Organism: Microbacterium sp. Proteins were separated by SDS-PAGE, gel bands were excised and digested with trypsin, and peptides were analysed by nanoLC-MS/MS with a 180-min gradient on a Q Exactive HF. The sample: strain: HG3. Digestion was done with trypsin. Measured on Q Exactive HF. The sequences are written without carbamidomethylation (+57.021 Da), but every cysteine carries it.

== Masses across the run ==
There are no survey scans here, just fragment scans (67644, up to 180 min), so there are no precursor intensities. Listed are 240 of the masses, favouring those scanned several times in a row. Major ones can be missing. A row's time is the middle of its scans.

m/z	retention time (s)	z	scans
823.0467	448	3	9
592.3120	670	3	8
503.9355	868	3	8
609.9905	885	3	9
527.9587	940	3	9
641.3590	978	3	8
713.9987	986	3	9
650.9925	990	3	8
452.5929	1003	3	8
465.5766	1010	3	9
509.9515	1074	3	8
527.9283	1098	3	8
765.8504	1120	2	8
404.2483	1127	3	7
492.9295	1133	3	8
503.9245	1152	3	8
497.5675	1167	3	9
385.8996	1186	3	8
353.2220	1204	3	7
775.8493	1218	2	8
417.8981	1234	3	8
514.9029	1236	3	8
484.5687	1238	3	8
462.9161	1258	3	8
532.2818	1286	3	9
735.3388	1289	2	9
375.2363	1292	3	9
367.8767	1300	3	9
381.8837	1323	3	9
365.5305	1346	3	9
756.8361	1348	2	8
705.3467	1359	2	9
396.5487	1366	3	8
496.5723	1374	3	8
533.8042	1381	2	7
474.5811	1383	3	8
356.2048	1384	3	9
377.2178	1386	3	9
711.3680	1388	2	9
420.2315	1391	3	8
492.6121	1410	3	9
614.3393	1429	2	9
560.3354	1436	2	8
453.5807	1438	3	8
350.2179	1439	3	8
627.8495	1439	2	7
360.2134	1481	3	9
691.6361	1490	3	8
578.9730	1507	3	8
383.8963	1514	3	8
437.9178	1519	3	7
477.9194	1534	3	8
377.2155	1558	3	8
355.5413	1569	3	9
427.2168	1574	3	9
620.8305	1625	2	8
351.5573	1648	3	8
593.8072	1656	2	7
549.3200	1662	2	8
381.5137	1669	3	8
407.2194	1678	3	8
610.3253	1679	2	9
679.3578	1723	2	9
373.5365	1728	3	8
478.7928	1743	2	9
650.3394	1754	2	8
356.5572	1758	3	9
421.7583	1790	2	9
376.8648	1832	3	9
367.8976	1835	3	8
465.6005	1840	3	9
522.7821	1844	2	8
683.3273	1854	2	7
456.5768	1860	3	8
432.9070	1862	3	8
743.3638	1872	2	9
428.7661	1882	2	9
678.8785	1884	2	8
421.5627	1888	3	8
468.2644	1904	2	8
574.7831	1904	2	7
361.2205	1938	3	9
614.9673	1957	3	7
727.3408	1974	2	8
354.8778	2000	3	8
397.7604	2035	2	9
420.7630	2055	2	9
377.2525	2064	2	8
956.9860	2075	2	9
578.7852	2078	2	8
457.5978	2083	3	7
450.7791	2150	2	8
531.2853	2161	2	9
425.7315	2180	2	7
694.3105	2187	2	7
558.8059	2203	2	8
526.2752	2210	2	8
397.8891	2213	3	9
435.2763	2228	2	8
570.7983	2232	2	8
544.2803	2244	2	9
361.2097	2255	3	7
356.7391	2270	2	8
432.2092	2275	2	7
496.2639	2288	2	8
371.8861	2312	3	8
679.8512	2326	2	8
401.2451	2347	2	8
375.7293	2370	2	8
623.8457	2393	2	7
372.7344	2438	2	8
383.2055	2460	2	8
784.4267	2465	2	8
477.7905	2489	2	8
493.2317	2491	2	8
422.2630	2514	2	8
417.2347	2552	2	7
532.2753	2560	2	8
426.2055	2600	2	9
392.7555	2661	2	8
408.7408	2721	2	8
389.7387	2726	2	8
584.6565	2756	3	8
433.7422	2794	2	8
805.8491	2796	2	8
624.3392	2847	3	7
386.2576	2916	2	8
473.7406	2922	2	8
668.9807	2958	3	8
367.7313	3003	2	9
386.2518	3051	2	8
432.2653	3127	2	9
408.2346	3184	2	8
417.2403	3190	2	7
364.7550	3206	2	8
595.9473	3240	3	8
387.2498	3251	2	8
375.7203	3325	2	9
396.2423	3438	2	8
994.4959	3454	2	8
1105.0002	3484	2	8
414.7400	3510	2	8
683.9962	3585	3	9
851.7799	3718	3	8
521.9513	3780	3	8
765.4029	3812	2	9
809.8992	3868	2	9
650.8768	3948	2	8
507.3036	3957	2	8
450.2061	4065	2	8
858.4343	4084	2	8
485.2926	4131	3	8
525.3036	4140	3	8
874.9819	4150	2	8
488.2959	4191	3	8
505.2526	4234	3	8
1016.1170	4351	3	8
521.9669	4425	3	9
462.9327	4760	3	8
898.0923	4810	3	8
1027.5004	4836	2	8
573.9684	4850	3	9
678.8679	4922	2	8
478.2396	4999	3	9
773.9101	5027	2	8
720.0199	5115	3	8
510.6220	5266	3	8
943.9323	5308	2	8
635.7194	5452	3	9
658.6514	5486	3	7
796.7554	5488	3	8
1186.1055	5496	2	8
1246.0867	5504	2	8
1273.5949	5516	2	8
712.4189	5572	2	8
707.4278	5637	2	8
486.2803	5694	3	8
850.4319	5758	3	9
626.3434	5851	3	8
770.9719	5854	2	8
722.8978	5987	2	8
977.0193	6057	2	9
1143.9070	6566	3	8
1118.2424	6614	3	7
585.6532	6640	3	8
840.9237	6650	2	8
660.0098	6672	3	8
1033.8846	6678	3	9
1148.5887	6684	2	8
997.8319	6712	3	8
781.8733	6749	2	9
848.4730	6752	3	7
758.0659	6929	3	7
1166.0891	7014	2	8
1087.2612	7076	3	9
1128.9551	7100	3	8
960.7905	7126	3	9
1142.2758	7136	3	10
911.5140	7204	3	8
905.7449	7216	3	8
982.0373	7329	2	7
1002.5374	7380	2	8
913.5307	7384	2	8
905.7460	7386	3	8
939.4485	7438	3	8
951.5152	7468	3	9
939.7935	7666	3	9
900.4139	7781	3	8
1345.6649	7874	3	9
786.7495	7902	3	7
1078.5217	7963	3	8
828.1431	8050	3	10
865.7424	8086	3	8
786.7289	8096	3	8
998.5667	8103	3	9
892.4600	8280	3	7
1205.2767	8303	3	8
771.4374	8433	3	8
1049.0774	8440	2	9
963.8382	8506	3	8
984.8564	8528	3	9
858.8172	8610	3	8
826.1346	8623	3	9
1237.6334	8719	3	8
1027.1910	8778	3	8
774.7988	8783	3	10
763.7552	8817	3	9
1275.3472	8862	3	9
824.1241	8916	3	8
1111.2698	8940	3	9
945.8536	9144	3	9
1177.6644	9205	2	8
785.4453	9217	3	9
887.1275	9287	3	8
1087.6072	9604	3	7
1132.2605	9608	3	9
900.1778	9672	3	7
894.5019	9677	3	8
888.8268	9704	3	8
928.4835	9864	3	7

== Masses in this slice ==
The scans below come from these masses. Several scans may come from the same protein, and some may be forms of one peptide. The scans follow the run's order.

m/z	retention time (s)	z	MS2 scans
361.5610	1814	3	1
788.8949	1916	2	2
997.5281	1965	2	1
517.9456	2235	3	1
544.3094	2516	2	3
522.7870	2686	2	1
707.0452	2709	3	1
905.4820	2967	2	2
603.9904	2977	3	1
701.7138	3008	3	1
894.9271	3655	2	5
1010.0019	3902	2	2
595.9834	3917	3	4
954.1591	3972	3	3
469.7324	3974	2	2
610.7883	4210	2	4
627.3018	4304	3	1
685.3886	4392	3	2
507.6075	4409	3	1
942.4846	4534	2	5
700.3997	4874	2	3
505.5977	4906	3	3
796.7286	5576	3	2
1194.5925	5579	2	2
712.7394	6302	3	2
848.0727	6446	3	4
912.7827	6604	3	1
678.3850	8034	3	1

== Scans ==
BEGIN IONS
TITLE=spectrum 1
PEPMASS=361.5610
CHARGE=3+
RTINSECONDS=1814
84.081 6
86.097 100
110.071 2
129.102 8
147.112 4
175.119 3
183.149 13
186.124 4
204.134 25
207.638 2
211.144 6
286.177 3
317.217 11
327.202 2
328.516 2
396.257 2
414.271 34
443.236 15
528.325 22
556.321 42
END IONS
ID: SRAAGLIPLGK
P(correct): 99%
Fragment assignments: 84.081 immonium K-NH3; 86.097 immonium L/I; 129.102 y1-H2O; 147.112 y1; 183.149 IP-CO internal; 186.124 y2-H2O; 204.134 y2; 207.638 y4++; 211.144 IP internal; 317.217 y3; 396.257 y4-H2O; 414.271 y4; 443.236 b5; 528.325 a6; 556.321 b6

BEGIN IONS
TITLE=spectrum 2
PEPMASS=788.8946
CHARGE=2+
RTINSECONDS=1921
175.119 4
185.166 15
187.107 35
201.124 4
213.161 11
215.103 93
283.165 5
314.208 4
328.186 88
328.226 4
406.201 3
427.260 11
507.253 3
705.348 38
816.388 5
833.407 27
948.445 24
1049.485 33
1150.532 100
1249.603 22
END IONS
ID: DVLVTTDQPTTSGSR
P(correct): 99%
Fragment assignments: 175.119 y1; 185.166 VL-CO internal; 187.107 a2; 201.124 VT internal; 213.161 VL internal; 215.103 b2; 314.208 LVT internal; 328.186 b3; 406.201 y4; 427.260 b4; 507.253 y5; 705.348 y7; 816.388 y8-NH3; 833.407 y8; 948.445 y9; 1049.485 y10; 1150.532 y11; 1249.603 y12

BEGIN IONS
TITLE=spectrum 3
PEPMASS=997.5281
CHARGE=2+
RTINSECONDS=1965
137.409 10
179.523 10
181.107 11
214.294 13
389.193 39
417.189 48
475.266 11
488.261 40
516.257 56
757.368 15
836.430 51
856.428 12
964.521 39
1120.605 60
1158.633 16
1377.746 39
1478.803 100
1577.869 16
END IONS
ID: [Gln->pyro-Glu]-QPAHVTGTVGVKPTYGGVSR
P(correct): 90%
Fragment assignments: 389.193 a4; 417.189 b4; 475.266 y5; 488.261 a5; 516.257 b5; 757.368 b8-H2O; 836.430 y8; 856.428 b9-H2O; 964.521 y9; 1120.605 y11; 1158.633 b12; 1377.746 y14; 1478.803 y15; 1577.869 y16

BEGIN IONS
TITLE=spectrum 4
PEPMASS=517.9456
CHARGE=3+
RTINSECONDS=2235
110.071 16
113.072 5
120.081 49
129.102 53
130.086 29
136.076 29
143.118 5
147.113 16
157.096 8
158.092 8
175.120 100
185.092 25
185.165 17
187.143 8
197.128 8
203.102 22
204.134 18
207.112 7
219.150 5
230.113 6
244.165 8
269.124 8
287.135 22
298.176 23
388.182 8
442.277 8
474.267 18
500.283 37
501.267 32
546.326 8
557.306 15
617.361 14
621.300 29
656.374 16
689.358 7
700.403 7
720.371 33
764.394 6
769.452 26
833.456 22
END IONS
ID: VKQADFVM[Oxidation]ASAALGK
P(correct): 90%
Fragment assignments: 120.081 immonium F; 129.102 y1-H2O; 130.086 y1-NH3; 147.113 y1; 204.134 y2; 546.326 y6; 617.361 y7; 689.358 b6; 764.394 y8

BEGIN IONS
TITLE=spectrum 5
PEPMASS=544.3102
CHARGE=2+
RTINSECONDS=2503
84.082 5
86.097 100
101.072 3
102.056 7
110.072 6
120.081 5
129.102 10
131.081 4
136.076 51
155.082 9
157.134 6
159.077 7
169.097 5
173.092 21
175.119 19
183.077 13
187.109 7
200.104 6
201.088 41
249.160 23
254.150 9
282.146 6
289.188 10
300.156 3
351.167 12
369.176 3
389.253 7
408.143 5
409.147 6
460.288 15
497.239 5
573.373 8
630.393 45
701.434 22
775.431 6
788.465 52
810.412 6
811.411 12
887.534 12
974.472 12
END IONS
ID: EAVSAGLALTR
P(correct): 99%
Fragment assignments: 86.097 immonium L/I; 102.056 a1; 131.081 SA-CO internal; 159.077 SA internal; 169.097 VS-H2O internal; 173.092 a2; 175.119 y1; 183.077 b2-H2O; 187.109 VS internal; 201.088 b2; 282.146 b3-H2O; 300.156 b3; 369.176 b4-H2O; 389.253 y3; 460.288 y4; 497.239 b6-H2O; 573.373 y5; 630.393 y6; 701.434 y7; 788.465 y8; 887.534 y9

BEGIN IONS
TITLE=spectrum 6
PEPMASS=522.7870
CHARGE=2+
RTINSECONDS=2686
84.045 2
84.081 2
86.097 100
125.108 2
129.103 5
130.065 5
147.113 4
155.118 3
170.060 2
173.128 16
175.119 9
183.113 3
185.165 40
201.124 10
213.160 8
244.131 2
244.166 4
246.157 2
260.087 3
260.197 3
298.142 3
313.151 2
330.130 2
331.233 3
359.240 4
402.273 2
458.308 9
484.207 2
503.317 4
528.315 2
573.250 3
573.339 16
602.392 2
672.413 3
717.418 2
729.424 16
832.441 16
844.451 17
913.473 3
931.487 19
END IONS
ID: LSDGVDVLAR
P(correct): 99%
Fragment assignments: 86.097 immonium L/I; 173.128 a2; 175.119 y1; 183.113 b2-H2O; 201.124 b2; 246.157 y2; 260.087 SDG internal; 298.142 b3-H2O; 359.240 y3; 458.308 y4; 573.339 y5; 729.424 y7; 844.451 y8; 913.473 y9-H2O; 931.487 y9
Probable co-eluting peptide: LVDDVTAAIK, charge 2, m/z 522.80; its peaks: 147.113 y1; 213.160 b2; 260.197 y2; 331.233 y3; 402.273 y4; 503.317 y5; 717.418 y7; 832.441 y8

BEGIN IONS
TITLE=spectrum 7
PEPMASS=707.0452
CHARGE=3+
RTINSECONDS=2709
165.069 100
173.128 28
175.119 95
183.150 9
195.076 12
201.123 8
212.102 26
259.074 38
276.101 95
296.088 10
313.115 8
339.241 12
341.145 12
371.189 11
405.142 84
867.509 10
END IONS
ID: M[Oxidation]QELYSEPIKPELITRR
P(correct): 60%
Fragment assignments: 175.119 y1; 212.102 b2-CH4SO; 259.074 b2-NH3; 276.101 b2; 339.241 PIK internal; 341.145 b3-CH4SO; 371.189 QEL internal; 405.142 b3; 867.509 y7-NH3

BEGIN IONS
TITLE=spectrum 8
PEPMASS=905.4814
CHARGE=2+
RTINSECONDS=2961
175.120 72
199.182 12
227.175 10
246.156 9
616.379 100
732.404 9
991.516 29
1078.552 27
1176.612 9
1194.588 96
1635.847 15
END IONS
ID: ILEGYRSPYDATVVAR
P(correct): 90%
Fragment assignments: 175.120 y1; 199.182 a2; 227.175 b2; 246.156 y2; 616.379 y6; 732.404 b6; 991.516 y9; 1078.552 y10; 1194.588 b10; 1635.847 b15

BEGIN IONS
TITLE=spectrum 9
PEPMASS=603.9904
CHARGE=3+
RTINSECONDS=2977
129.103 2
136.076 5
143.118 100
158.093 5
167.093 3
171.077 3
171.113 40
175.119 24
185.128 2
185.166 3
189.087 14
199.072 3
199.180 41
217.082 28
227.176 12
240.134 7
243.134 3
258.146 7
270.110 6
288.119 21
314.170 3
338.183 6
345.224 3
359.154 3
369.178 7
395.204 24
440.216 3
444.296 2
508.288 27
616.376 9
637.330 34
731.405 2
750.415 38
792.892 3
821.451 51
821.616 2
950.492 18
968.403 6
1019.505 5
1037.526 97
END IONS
The same neutral mass as scan 8, at another charge and at about the same time. Recurring here: that scan's b2, y1 and y6.
ID: ILEGYRSPYDATVVAR
P(correct): 90%
Fragment assignments: 136.076 immonium Y; 158.093 y1-NH3; 175.119 y1; 199.180 a2; 227.176 b2; 345.224 y3; 444.296 y4; 616.376 y6; 731.405 y7
Probable co-eluting peptide: AVSEALEIGYR, charge 2, m/z 604.32; its peaks: 171.113 b2; 258.146 b3; 338.183 y2; 395.204 y3; 508.288 y4; 637.330 y5; 750.415 y6; 821.451 y7; 950.492 y8; 1037.526 y9

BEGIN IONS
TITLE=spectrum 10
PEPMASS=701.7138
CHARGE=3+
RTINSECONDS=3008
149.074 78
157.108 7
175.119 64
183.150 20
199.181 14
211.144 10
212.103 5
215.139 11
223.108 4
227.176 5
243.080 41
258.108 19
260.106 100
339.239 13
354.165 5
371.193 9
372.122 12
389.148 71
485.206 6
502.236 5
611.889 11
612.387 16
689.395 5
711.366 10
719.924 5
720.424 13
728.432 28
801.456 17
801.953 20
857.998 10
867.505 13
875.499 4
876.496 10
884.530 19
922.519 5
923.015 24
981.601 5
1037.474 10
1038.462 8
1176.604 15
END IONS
ID: MQELYSEPIKPELITRR
P(correct): 90%
Fragment assignments: 157.108 y1-H2O; 175.119 y1; 183.150 PI-CO internal; 199.181 LI-CO internal; 211.144 PI internal; 215.139 IT internal; 227.176 LI internal; 243.080 b2-NH3; 258.108 QE internal; 260.106 b2; 339.239 PIK internal; 371.193 QEL internal; 372.122 b3-NH3; 389.148 b3; 485.206 b4-NH3; 502.236 b4; 611.889 y10++; 612.387 y10++ 13C; 719.924 y12++; 801.456 y13++; 801.953 y13++ 13C; 857.998 y14++; 867.505 y7-NH3; 884.530 y7; 922.519 y15++

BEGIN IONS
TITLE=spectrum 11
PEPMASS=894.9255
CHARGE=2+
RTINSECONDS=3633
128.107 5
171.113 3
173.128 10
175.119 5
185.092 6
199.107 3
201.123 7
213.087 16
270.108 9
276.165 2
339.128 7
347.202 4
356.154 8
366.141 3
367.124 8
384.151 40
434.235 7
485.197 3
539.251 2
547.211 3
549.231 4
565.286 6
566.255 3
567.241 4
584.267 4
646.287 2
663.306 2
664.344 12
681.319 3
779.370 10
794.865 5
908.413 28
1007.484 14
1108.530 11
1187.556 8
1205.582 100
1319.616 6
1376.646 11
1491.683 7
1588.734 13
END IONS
ID: VTPDGNPTVEDVMSATR
P(correct): 99%
Fragment assignments: 171.113 TP-CO internal; 173.128 a2; 175.119 y1; 185.092 PD-CO internal; 199.107 TP internal; 201.123 b2; 213.087 PD internal; 270.108 PDG internal; 276.165 y2; 347.202 y3; 384.151 PDGN internal; 434.235 y4; 566.255 b6-H2O; 567.241 b6-NH3; 584.267 b6; 663.306 b7-H2O; 664.344 y6; 681.319 b7; 779.370 y7; 794.865 y15++; 908.413 y8; 1007.484 y9; 1108.530 y10; 1205.582 y11; 1319.616 y12; 1376.646 y13; 1491.683 y14; 1588.734 y15

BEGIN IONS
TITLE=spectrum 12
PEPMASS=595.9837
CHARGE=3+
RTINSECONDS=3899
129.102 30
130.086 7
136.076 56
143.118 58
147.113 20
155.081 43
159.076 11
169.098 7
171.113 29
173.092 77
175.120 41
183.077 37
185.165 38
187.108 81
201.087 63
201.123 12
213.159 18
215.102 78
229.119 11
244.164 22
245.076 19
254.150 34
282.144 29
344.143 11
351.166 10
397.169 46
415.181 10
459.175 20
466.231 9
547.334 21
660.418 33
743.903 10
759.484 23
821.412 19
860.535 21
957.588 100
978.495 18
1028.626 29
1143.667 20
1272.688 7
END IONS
ID: EAVDVEDAPTVIRFPK
P(correct): 99%
Fragment assignments: 129.102 y1-H2O; 130.086 y1-NH3; 143.118 AV-CO internal; 147.113 y1; 169.098 AP internal; 171.113 AV internal; 173.092 a2; 183.077 b2-H2O; 185.165 VI-CO internal; 187.108 VD-CO internal; 201.087 b2; 201.123 TV internal; 213.159 VI internal; 215.102 VD internal; 229.119 VE internal; 244.164 y2; 245.076 ED internal; 282.144 b3-H2O; 344.143 DVE internal; 397.169 b4-H2O; 415.181 b4; 459.175 DVED internal; 547.334 y4; 660.418 y5; 743.903 y13++; 759.484 y6; 860.535 y7; 957.588 y8; 1028.626 y9; 1143.667 y10; 1272.688 y11

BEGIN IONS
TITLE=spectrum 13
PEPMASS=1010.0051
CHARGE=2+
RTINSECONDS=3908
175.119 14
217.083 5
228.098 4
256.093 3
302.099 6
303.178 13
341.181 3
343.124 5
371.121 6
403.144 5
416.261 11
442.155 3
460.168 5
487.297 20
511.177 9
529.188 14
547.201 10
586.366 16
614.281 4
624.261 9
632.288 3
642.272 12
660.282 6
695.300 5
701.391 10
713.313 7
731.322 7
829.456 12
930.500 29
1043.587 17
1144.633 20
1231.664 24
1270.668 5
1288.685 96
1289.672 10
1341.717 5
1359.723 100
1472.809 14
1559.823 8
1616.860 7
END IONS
ID: ADDTGSIAGSTLTQDVALQR
P(correct): 99%
Fragment assignments: 175.119 y1; 217.083 DT internal; 302.099 b3; 303.178 y2; 403.144 b4; 416.261 y3; 442.155 b5-H2O; 460.168 b5; 487.297 y4; 529.188 b6-H2O; 547.201 b6; 586.366 y5; 632.288 a7; 642.272 b7-H2O; 660.282 b7; 701.391 y6; 713.313 b8-H2O; 731.322 b8; 829.456 y7; 930.500 y8; 1043.587 y9; 1144.633 y10; 1231.664 y11; 1270.668 y12-H2O; 1288.685 y12; 1341.717 y13-H2O; 1359.723 y13; 1472.809 y14; 1616.860 y16

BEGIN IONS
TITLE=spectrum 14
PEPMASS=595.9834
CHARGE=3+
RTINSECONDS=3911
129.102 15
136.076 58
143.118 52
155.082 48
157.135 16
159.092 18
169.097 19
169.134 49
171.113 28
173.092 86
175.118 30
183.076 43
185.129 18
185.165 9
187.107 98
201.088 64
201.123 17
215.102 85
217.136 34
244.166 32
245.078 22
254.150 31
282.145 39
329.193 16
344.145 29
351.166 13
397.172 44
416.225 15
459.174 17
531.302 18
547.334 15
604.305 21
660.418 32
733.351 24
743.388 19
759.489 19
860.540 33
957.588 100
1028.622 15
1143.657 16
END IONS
Same precursor as scan 12 and at about the same time. Shared peaks include scan 12's y2, y4, y5, y6, y7, y8, y9 and y10.
ID: EAVDVEDAPTVIRFPK
P(correct): 99%
Fragment assignments: 129.102 y1-H2O; 173.092 a2; 183.076 b2-H2O; 201.088 b2; 244.166 y2; 282.145 b3-H2O; 344.145 DVE internal; 397.172 b4-H2O; 459.174 DVED internal; 547.334 y4; 660.418 y5; 759.489 y6; 860.540 y7; 957.588 y8; 1028.622 y9; 1143.657 y10
Probable co-eluting peptide: IAADIVTAGLQESTSPGR, charge 3, m/z 595.98; its peaks: 175.118 y1; 185.129 b2; 329.193 y3; 416.225 y4; 604.305 y6; 733.351 y7

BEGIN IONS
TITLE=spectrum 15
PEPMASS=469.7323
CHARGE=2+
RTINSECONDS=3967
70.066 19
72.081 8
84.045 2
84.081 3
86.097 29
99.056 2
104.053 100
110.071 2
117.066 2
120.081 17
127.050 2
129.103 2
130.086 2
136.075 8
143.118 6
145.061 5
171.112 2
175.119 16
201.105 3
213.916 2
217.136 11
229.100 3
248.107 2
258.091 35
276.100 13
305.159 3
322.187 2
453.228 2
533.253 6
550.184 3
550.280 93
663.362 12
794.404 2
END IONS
ID: GSMLPMFR
P(correct): 99%
Fragment assignments: 70.066 immonium P; 86.097 immonium L/I; 104.053 immonium M; 117.066 a2; 120.081 immonium F; 127.050 b2-H2O; 145.061 b2; 175.119 y1; 201.105 PM-CO internal; 229.100 PM internal; 248.107 a3; 258.091 b3-H2O; 276.100 b3; 305.159 y2-NH3; 322.187 y2; 453.228 y3; 533.253 y4-NH3; 550.280 y4; 663.362 y5; 794.404 y6

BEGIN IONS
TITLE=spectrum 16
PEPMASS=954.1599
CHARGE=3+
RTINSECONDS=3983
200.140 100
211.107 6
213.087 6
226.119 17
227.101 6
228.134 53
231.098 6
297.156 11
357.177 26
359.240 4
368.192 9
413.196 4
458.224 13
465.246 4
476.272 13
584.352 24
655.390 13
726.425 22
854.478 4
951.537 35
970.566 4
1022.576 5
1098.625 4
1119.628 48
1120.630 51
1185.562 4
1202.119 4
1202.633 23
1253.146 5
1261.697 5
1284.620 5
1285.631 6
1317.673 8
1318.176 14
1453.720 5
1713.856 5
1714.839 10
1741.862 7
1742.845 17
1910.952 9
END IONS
ID: NIETPEWGTVREETVPAPQAAPAGLAR
P(correct): 90%
Fragment assignments: 200.140 a2; 211.107 b2-NH3; 213.087 ET-H2O internal; 226.119 PQ internal; 227.101 PE internal; 228.134 b2; 231.098 ET internal; 297.156 APQ internal; 357.177 b3; 359.240 y3; 368.192 APQA internal; 458.224 b4; 465.246 PAPQA internal; 476.272 y10++; 584.352 y6; 655.390 y7; 726.425 y8; 854.478 y9; 951.537 y10; 1022.576 y11; 1119.628 y12; 1120.630 y12 13C; 1202.119 y23++

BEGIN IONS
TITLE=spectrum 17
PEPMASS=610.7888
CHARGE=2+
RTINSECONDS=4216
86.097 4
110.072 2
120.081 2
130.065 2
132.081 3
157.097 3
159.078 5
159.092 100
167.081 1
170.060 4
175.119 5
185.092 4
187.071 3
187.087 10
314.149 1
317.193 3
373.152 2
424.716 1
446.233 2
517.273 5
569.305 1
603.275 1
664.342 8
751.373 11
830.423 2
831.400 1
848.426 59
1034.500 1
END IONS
ID: DAWPSFAEAAR
P(correct): 99%
Fragment assignments: 120.081 immonium F; 157.097 PS-CO internal; 159.078 a2; 159.092 immonium W; 167.081 PS-H2O internal; 175.119 y1; 185.092 PS internal; 187.071 b2; 317.193 y3; 373.152 b3; 424.716 y8++; 446.233 y4; 517.273 y5; 603.275 PSFAEA internal; 664.342 y6; 751.373 y7; 830.423 y8-H2O; 831.400 y8-NH3; 848.426 y8; 1034.500 y9

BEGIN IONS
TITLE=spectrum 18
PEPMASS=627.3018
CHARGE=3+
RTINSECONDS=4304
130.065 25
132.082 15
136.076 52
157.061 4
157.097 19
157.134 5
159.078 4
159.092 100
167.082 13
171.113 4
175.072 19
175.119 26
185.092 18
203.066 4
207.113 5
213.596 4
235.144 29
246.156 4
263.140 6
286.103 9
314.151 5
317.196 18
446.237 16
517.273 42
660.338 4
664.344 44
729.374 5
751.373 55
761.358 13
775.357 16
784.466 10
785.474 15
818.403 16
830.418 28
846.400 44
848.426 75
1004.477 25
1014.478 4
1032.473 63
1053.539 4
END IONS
Relative to scan 17, this peptide measures about 659.32 Da heavier. Shared peaks include that scan's y1, y3, y4, y5, y6, y7 and y8. Shifted by that mass: scan 17's b2 to 846.400 (b8 here), b3 to 1032.473 (b9 here).
ID: DSTSLRDAWPSFAEAAR
P(correct): 99%
Fragment assignments: 157.097 PS-CO internal; 159.092 immonium W; 167.082 PS-H2O internal; 175.072 a2; 175.119 y1; 185.092 PS internal; 203.066 b2; 246.156 y2; 286.103 b3-H2O; 317.196 y3; 446.237 y4; 517.273 y5; 660.338 b6; 664.344 y6; 751.373 y7; 775.357 b7; 818.403 a8; 830.418 y8-H2O; 846.400 b8; 848.426 y8; 1004.477 a9; 1032.473 b9

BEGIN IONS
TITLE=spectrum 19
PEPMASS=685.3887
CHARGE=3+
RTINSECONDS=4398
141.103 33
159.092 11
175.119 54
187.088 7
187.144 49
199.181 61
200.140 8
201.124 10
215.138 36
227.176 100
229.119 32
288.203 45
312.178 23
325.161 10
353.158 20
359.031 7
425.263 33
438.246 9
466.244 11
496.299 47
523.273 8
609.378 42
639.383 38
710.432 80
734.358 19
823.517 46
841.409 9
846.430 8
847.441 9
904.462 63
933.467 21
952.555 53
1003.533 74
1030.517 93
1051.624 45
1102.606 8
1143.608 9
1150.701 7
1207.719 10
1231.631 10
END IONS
ID: TGGHLGPNLGVVELTIALHR
P(correct): 99%
Fragment assignments: 175.119 y1; 187.144 LT-CO internal; 201.124 VE-CO internal; 215.138 LT internal; 229.119 VE internal; 312.178 y2; 325.161 a4; 353.158 b4; 425.263 y3; 438.246 a5; 466.244 b5; 496.299 y4; 609.378 y5; 710.432 y6; 734.358 b8; 823.517 y7; 847.441 b9; 904.462 b10; 952.555 y8; 1003.533 b11; 1051.624 y9; 1102.606 b12; 1150.701 y10; 1207.719 y11; 1231.631 b13

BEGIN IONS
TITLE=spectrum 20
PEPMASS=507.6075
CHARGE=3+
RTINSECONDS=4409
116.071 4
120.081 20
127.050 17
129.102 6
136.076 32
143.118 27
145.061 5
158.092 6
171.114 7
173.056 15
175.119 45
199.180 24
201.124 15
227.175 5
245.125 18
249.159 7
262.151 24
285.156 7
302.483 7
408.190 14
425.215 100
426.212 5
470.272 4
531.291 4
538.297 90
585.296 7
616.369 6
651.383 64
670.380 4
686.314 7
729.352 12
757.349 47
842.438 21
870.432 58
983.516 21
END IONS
ID: GDDLREAILLYSR
P(correct): 99%
Fragment assignments: 136.076 immonium Y; 145.061 a2; 158.092 y1-NH3; 173.056 b2; 175.119 y1; 199.180 IL-CO internal; 227.175 IL internal; 245.125 y2-NH3; 262.151 y2; 408.190 y3-NH3; 425.215 y3; 470.272 LREA internal; 538.297 y4; 651.383 y5; 686.314 b6; 729.352 a7; 757.349 b7; 842.438 a8; 870.432 b8; 983.516 b9

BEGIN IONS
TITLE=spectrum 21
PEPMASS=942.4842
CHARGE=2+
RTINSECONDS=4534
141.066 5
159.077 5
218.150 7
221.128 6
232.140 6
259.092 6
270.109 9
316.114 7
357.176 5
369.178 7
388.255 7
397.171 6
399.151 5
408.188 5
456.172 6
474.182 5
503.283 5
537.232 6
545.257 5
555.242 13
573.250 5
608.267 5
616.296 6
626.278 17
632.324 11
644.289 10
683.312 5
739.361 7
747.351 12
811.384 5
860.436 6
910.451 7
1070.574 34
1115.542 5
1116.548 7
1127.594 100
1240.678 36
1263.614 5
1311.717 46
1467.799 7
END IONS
ID: GTEEGVAIGPLIDEDAVAK
P(correct): 99%
Fragment assignments: 141.066 b2-H2O; 159.077 b2; 218.150 y2; 259.092 EE internal; 270.109 b3-H2O; 316.114 EEG internal; 357.176 EGVA internal; 388.255 y4; 399.151 b4-H2O; 456.172 b5-H2O; 474.182 b5; 503.283 y5; 545.257 a6; 555.242 b6-H2O; 573.250 b6; 616.296 a7; 626.278 b7-H2O; 632.324 y6; 644.289 b7; 739.361 b8-H2O; 747.351 y7; 860.436 y8; 1070.574 y10; 1127.594 y11; 1240.678 y12; 1311.717 y13; 1467.799 y15

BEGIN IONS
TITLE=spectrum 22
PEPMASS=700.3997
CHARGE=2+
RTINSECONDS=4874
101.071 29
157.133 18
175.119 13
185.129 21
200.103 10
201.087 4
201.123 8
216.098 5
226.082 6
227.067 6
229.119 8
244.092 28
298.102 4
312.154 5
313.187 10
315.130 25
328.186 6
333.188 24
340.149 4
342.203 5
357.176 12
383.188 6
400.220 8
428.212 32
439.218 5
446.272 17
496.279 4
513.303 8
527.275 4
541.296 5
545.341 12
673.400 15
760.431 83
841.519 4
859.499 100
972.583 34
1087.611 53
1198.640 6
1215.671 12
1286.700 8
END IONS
ID: IAQDIVSQVLGTR
P(correct): 99%
Fragment assignments: 101.071 immonium Q; 157.133 a2; 175.119 y1; 185.129 b2; 200.103 AQ internal; 201.123 DI-CO internal; 216.098 SQ internal; 229.119 DI internal; 244.092 QD internal; 313.187 b3; 315.130 AQD internal; 328.186 DIV internal; 333.188 y3; 357.176 QDI internal; 400.220 a4; 428.212 b4; 446.272 y4; 513.303 a5; 541.296 b5; 545.341 y5; 673.400 y6; 760.431 y7; 859.499 y8; 972.583 y9; 1087.611 y10; 1198.640 y11-NH3; 1215.671 y11; 1286.700 y12

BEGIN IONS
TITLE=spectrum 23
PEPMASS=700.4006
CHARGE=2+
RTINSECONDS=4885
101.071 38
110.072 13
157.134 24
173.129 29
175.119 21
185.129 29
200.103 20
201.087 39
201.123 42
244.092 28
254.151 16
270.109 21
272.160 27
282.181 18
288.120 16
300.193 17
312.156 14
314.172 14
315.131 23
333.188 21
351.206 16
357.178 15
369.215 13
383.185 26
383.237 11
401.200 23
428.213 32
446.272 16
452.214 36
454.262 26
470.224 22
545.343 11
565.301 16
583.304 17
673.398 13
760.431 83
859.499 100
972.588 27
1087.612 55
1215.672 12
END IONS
Same precursor as scan 22 and at about the same time. Recurring here: that scan's y4, y5, y6, y7, y8, y9, y10 and y11.
ID: IAQDIVSQVLGTR
P(correct): 99%
Fragment assignments: 101.071 immonium Q; 157.134 a2; 175.119 y1; 185.129 b2; 200.103 AQ internal; 244.092 QD internal; 254.151 LGT-H2O internal; 272.160 LGT internal; 282.181 IVS-H2O internal; 300.193 IVS internal; 315.131 AQD internal; 333.188 y3; 357.178 QDI internal; 428.213 b4; 446.272 y4; 545.343 y5; 673.398 y6; 760.431 y7; 859.499 y8; 972.588 y9; 1087.612 y10; 1215.672 y11

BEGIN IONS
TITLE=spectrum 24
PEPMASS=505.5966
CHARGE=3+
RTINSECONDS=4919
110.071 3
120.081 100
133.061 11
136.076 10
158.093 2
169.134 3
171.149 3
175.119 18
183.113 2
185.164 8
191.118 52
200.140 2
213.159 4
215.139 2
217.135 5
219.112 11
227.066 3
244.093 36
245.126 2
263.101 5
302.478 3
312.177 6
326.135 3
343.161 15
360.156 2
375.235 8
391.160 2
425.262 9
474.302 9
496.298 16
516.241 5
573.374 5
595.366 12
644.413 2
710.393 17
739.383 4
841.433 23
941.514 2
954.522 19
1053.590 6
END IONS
ID: AFDQVLMDVALHR
P(correct): 99%
Fragment assignments: 110.071 immonium H; 120.081 immonium F; 158.093 y1-NH3; 175.119 y1; 185.164 VL-CO internal; 191.118 a2; 213.159 VL internal; 219.112 b2; 244.093 DQ internal; 263.101 FD internal; 312.177 y2; 343.161 DQV internal; 360.156 LMD internal; 391.160 FDQ internal; 425.262 y3; 496.298 y4; 595.366 y5; 710.393 y6; 841.433 y7; 954.522 y8; 1053.590 y9

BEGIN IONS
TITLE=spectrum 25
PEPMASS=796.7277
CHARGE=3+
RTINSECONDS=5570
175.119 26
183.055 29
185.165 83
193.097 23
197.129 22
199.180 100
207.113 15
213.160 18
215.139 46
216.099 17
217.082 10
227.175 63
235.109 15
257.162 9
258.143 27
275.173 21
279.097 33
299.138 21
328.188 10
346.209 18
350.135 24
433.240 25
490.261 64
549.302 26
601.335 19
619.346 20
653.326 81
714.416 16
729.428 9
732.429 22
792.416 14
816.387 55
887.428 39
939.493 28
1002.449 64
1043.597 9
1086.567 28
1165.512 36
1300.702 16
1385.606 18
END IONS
ID: IILGTYALSAGYYDAYYGSAQK
P(correct): 99%
Fragment assignments: 199.180 a2; 207.113 YA-CO internal; 216.099 SAG internal; 227.175 b2; 235.109 YA internal; 257.162 y2-H2O; 258.143 y2-NH3; 275.173 y2; 279.097 YD internal; 346.209 y3; 350.135 YDA internal; 433.240 y4; 490.261 y5; 653.326 y6; 714.416 b7-H2O; 732.429 b7; 816.387 y7; 887.428 y8; 1002.449 y9; 1165.512 y10; 1385.606 y12

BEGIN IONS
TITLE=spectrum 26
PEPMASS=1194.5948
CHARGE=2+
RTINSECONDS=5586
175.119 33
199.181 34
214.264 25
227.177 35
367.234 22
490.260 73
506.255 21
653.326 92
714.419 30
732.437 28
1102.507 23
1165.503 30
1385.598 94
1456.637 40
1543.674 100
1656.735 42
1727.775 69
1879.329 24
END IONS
Same neutral mass as scan 25, at another charge and at about the same time. Shared peaks include scan 25's b2, b7, y5, y6, y10 and y12.
ID: IILGTYALSAGYYDAYYGSAQK
P(correct): 90%
Fragment assignments: 199.181 a2; 227.177 b2; 490.260 y5; 653.326 y6; 714.419 b7-H2O; 732.437 b7; 1165.503 y10; 1385.598 y12; 1456.637 y13; 1543.674 y14; 1656.735 y15; 1727.775 y16

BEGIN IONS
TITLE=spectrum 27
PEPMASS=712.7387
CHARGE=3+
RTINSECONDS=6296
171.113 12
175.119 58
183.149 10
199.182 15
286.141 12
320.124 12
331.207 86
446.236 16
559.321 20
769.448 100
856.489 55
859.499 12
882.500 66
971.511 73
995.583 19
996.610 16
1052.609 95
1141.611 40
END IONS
ID: GAELREILLGIDSPLIDGVR
P(correct): 99%
Fragment assignments: 171.113 LG internal; 175.119 y1; 286.141 GID internal; 331.207 y3; 446.236 y4; 559.321 y5; 769.448 y7; 856.489 y8; 882.500 b8; 971.511 y9; 995.583 b9; 1052.609 b10; 1141.611 y11

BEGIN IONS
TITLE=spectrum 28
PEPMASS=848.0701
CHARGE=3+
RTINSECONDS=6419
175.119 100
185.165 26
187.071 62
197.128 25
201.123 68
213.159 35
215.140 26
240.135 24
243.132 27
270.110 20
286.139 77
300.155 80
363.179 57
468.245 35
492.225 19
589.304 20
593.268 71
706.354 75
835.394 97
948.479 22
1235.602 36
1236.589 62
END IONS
ID: unknown
Seems to contain ions of: EGVVTVEESQTFGTELELTEGMR, charge 3, m/z 847.74; its peaks: 175.119 y1; 187.071 b2; 286.139 b3; 363.179 y3; 492.225 y4; 593.268 y5; 706.354 y6; 835.394 y7; 948.479 y8

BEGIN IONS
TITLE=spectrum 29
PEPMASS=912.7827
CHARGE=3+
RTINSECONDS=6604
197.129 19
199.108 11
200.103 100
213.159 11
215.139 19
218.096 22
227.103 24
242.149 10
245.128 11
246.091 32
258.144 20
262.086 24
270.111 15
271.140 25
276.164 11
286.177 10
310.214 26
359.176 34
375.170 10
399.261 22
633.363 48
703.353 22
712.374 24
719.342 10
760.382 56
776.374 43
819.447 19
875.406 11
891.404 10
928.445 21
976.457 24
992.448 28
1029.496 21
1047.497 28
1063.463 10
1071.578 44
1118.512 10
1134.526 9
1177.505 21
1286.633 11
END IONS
ID: AQASEAGVTVDFAGFHTDIWPFLEK
P(correct): 60%
Fragment assignments: 200.103 b2; 258.144 y2-H2O; 271.140 b3; 633.363 y5; 819.447 y6; 1029.496 b11; 1286.633 b24-H2O++

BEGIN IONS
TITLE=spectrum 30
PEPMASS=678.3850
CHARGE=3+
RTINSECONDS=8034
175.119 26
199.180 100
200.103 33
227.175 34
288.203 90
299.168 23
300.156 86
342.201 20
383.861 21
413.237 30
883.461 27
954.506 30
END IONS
ID: LLDAIVAQLAAAIEHTDLR
P(correct): 90%
Fragment assignments: 175.119 y1; 199.180 a2; 200.103 AQ internal; 227.175 b2; 288.203 y2; 300.156 LDA internal; 342.201 b3; 413.237 b4; 883.461 y7; 954.506 y8

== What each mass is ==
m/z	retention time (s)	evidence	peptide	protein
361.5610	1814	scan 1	SRAAGLIPLGK	a variant or close relative of gatA
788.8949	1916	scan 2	DVLVTTDQPTTSGSR	gatA
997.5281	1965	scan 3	[Gln->pyro-Glu]-QPAHVTGTVGVKPTYGGVSR	gatA
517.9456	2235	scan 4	VKQADFVM[Oxidation]ASAALGK	ABC transporter permease (A0A4Y4B8Z2)
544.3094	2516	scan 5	EAVSAGLALTR	-
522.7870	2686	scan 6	LSDGVDVLAR	dxs
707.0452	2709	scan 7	M[Oxidation]QELYSEPIKPELITRR (uncertain)	-
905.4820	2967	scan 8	ILEGYRSPYDATVVAR	gatA
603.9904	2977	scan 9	ILEGYRSPYDATVVAR	gatA
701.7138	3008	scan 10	MQELYSEPIKPELITRR	-
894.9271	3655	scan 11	VTPDGNPTVEDVMSATR	gatA
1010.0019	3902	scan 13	ADDTGSIAGSTLTQDVALQR	nagA
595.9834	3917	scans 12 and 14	EAVDVEDAPTVIRFPK	dxs
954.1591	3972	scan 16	NIETPEWGTVREETVPAPQAAPAGLAR	-
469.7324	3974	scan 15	GSMLPMFR	-
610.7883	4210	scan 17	DAWPSFAEAAR	gatA
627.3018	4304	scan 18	DSTSLRDAWPSFAEAAR	gatA
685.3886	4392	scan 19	TGGHLGPNLGVVELTIALHR	dxs
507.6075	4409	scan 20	GDDLREAILLYSR	-
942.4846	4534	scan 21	GTEEGVAIGPLIDEDAVAK	-
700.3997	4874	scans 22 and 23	IAQDIVSQVLGTR	dxs
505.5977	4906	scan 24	AFDQVLMDVALHR	dxs
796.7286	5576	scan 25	IILGTYALSAGYYDAYYGSAQK	gatA
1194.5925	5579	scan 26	IILGTYALSAGYYDAYYGSAQK	gatA
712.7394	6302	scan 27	GAELREILLGIDSPLIDGVR	-
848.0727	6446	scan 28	not assigned	-
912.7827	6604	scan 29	AQASEAGVTVDFAGFHTDIWPFLEK (uncertain)	-
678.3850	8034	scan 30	LLDAIVAQLAAAIEHTDLR	-

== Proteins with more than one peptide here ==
- Scans 1, 2, 3, 8, 9, 11, 17, 18, 25 and 26: 8 peptides of Glutamyl-tRNA(Gln) amidotransferase subunit A (gatA, A0AAJ5VE89, Microbacterium maritypicum) or of its close relatives.
- Scans 6, 12, 14, 19, 22, 23 and 24: 5 peptides of 1-deoxy-D-xylulose-5-phosphate synthase (dxs, A0AAD3X5I3, Microbacterium maritypicum). These scans cover residues 39-58, 397-409, 461-476, 489-498 and 613-625 of its 646 residues.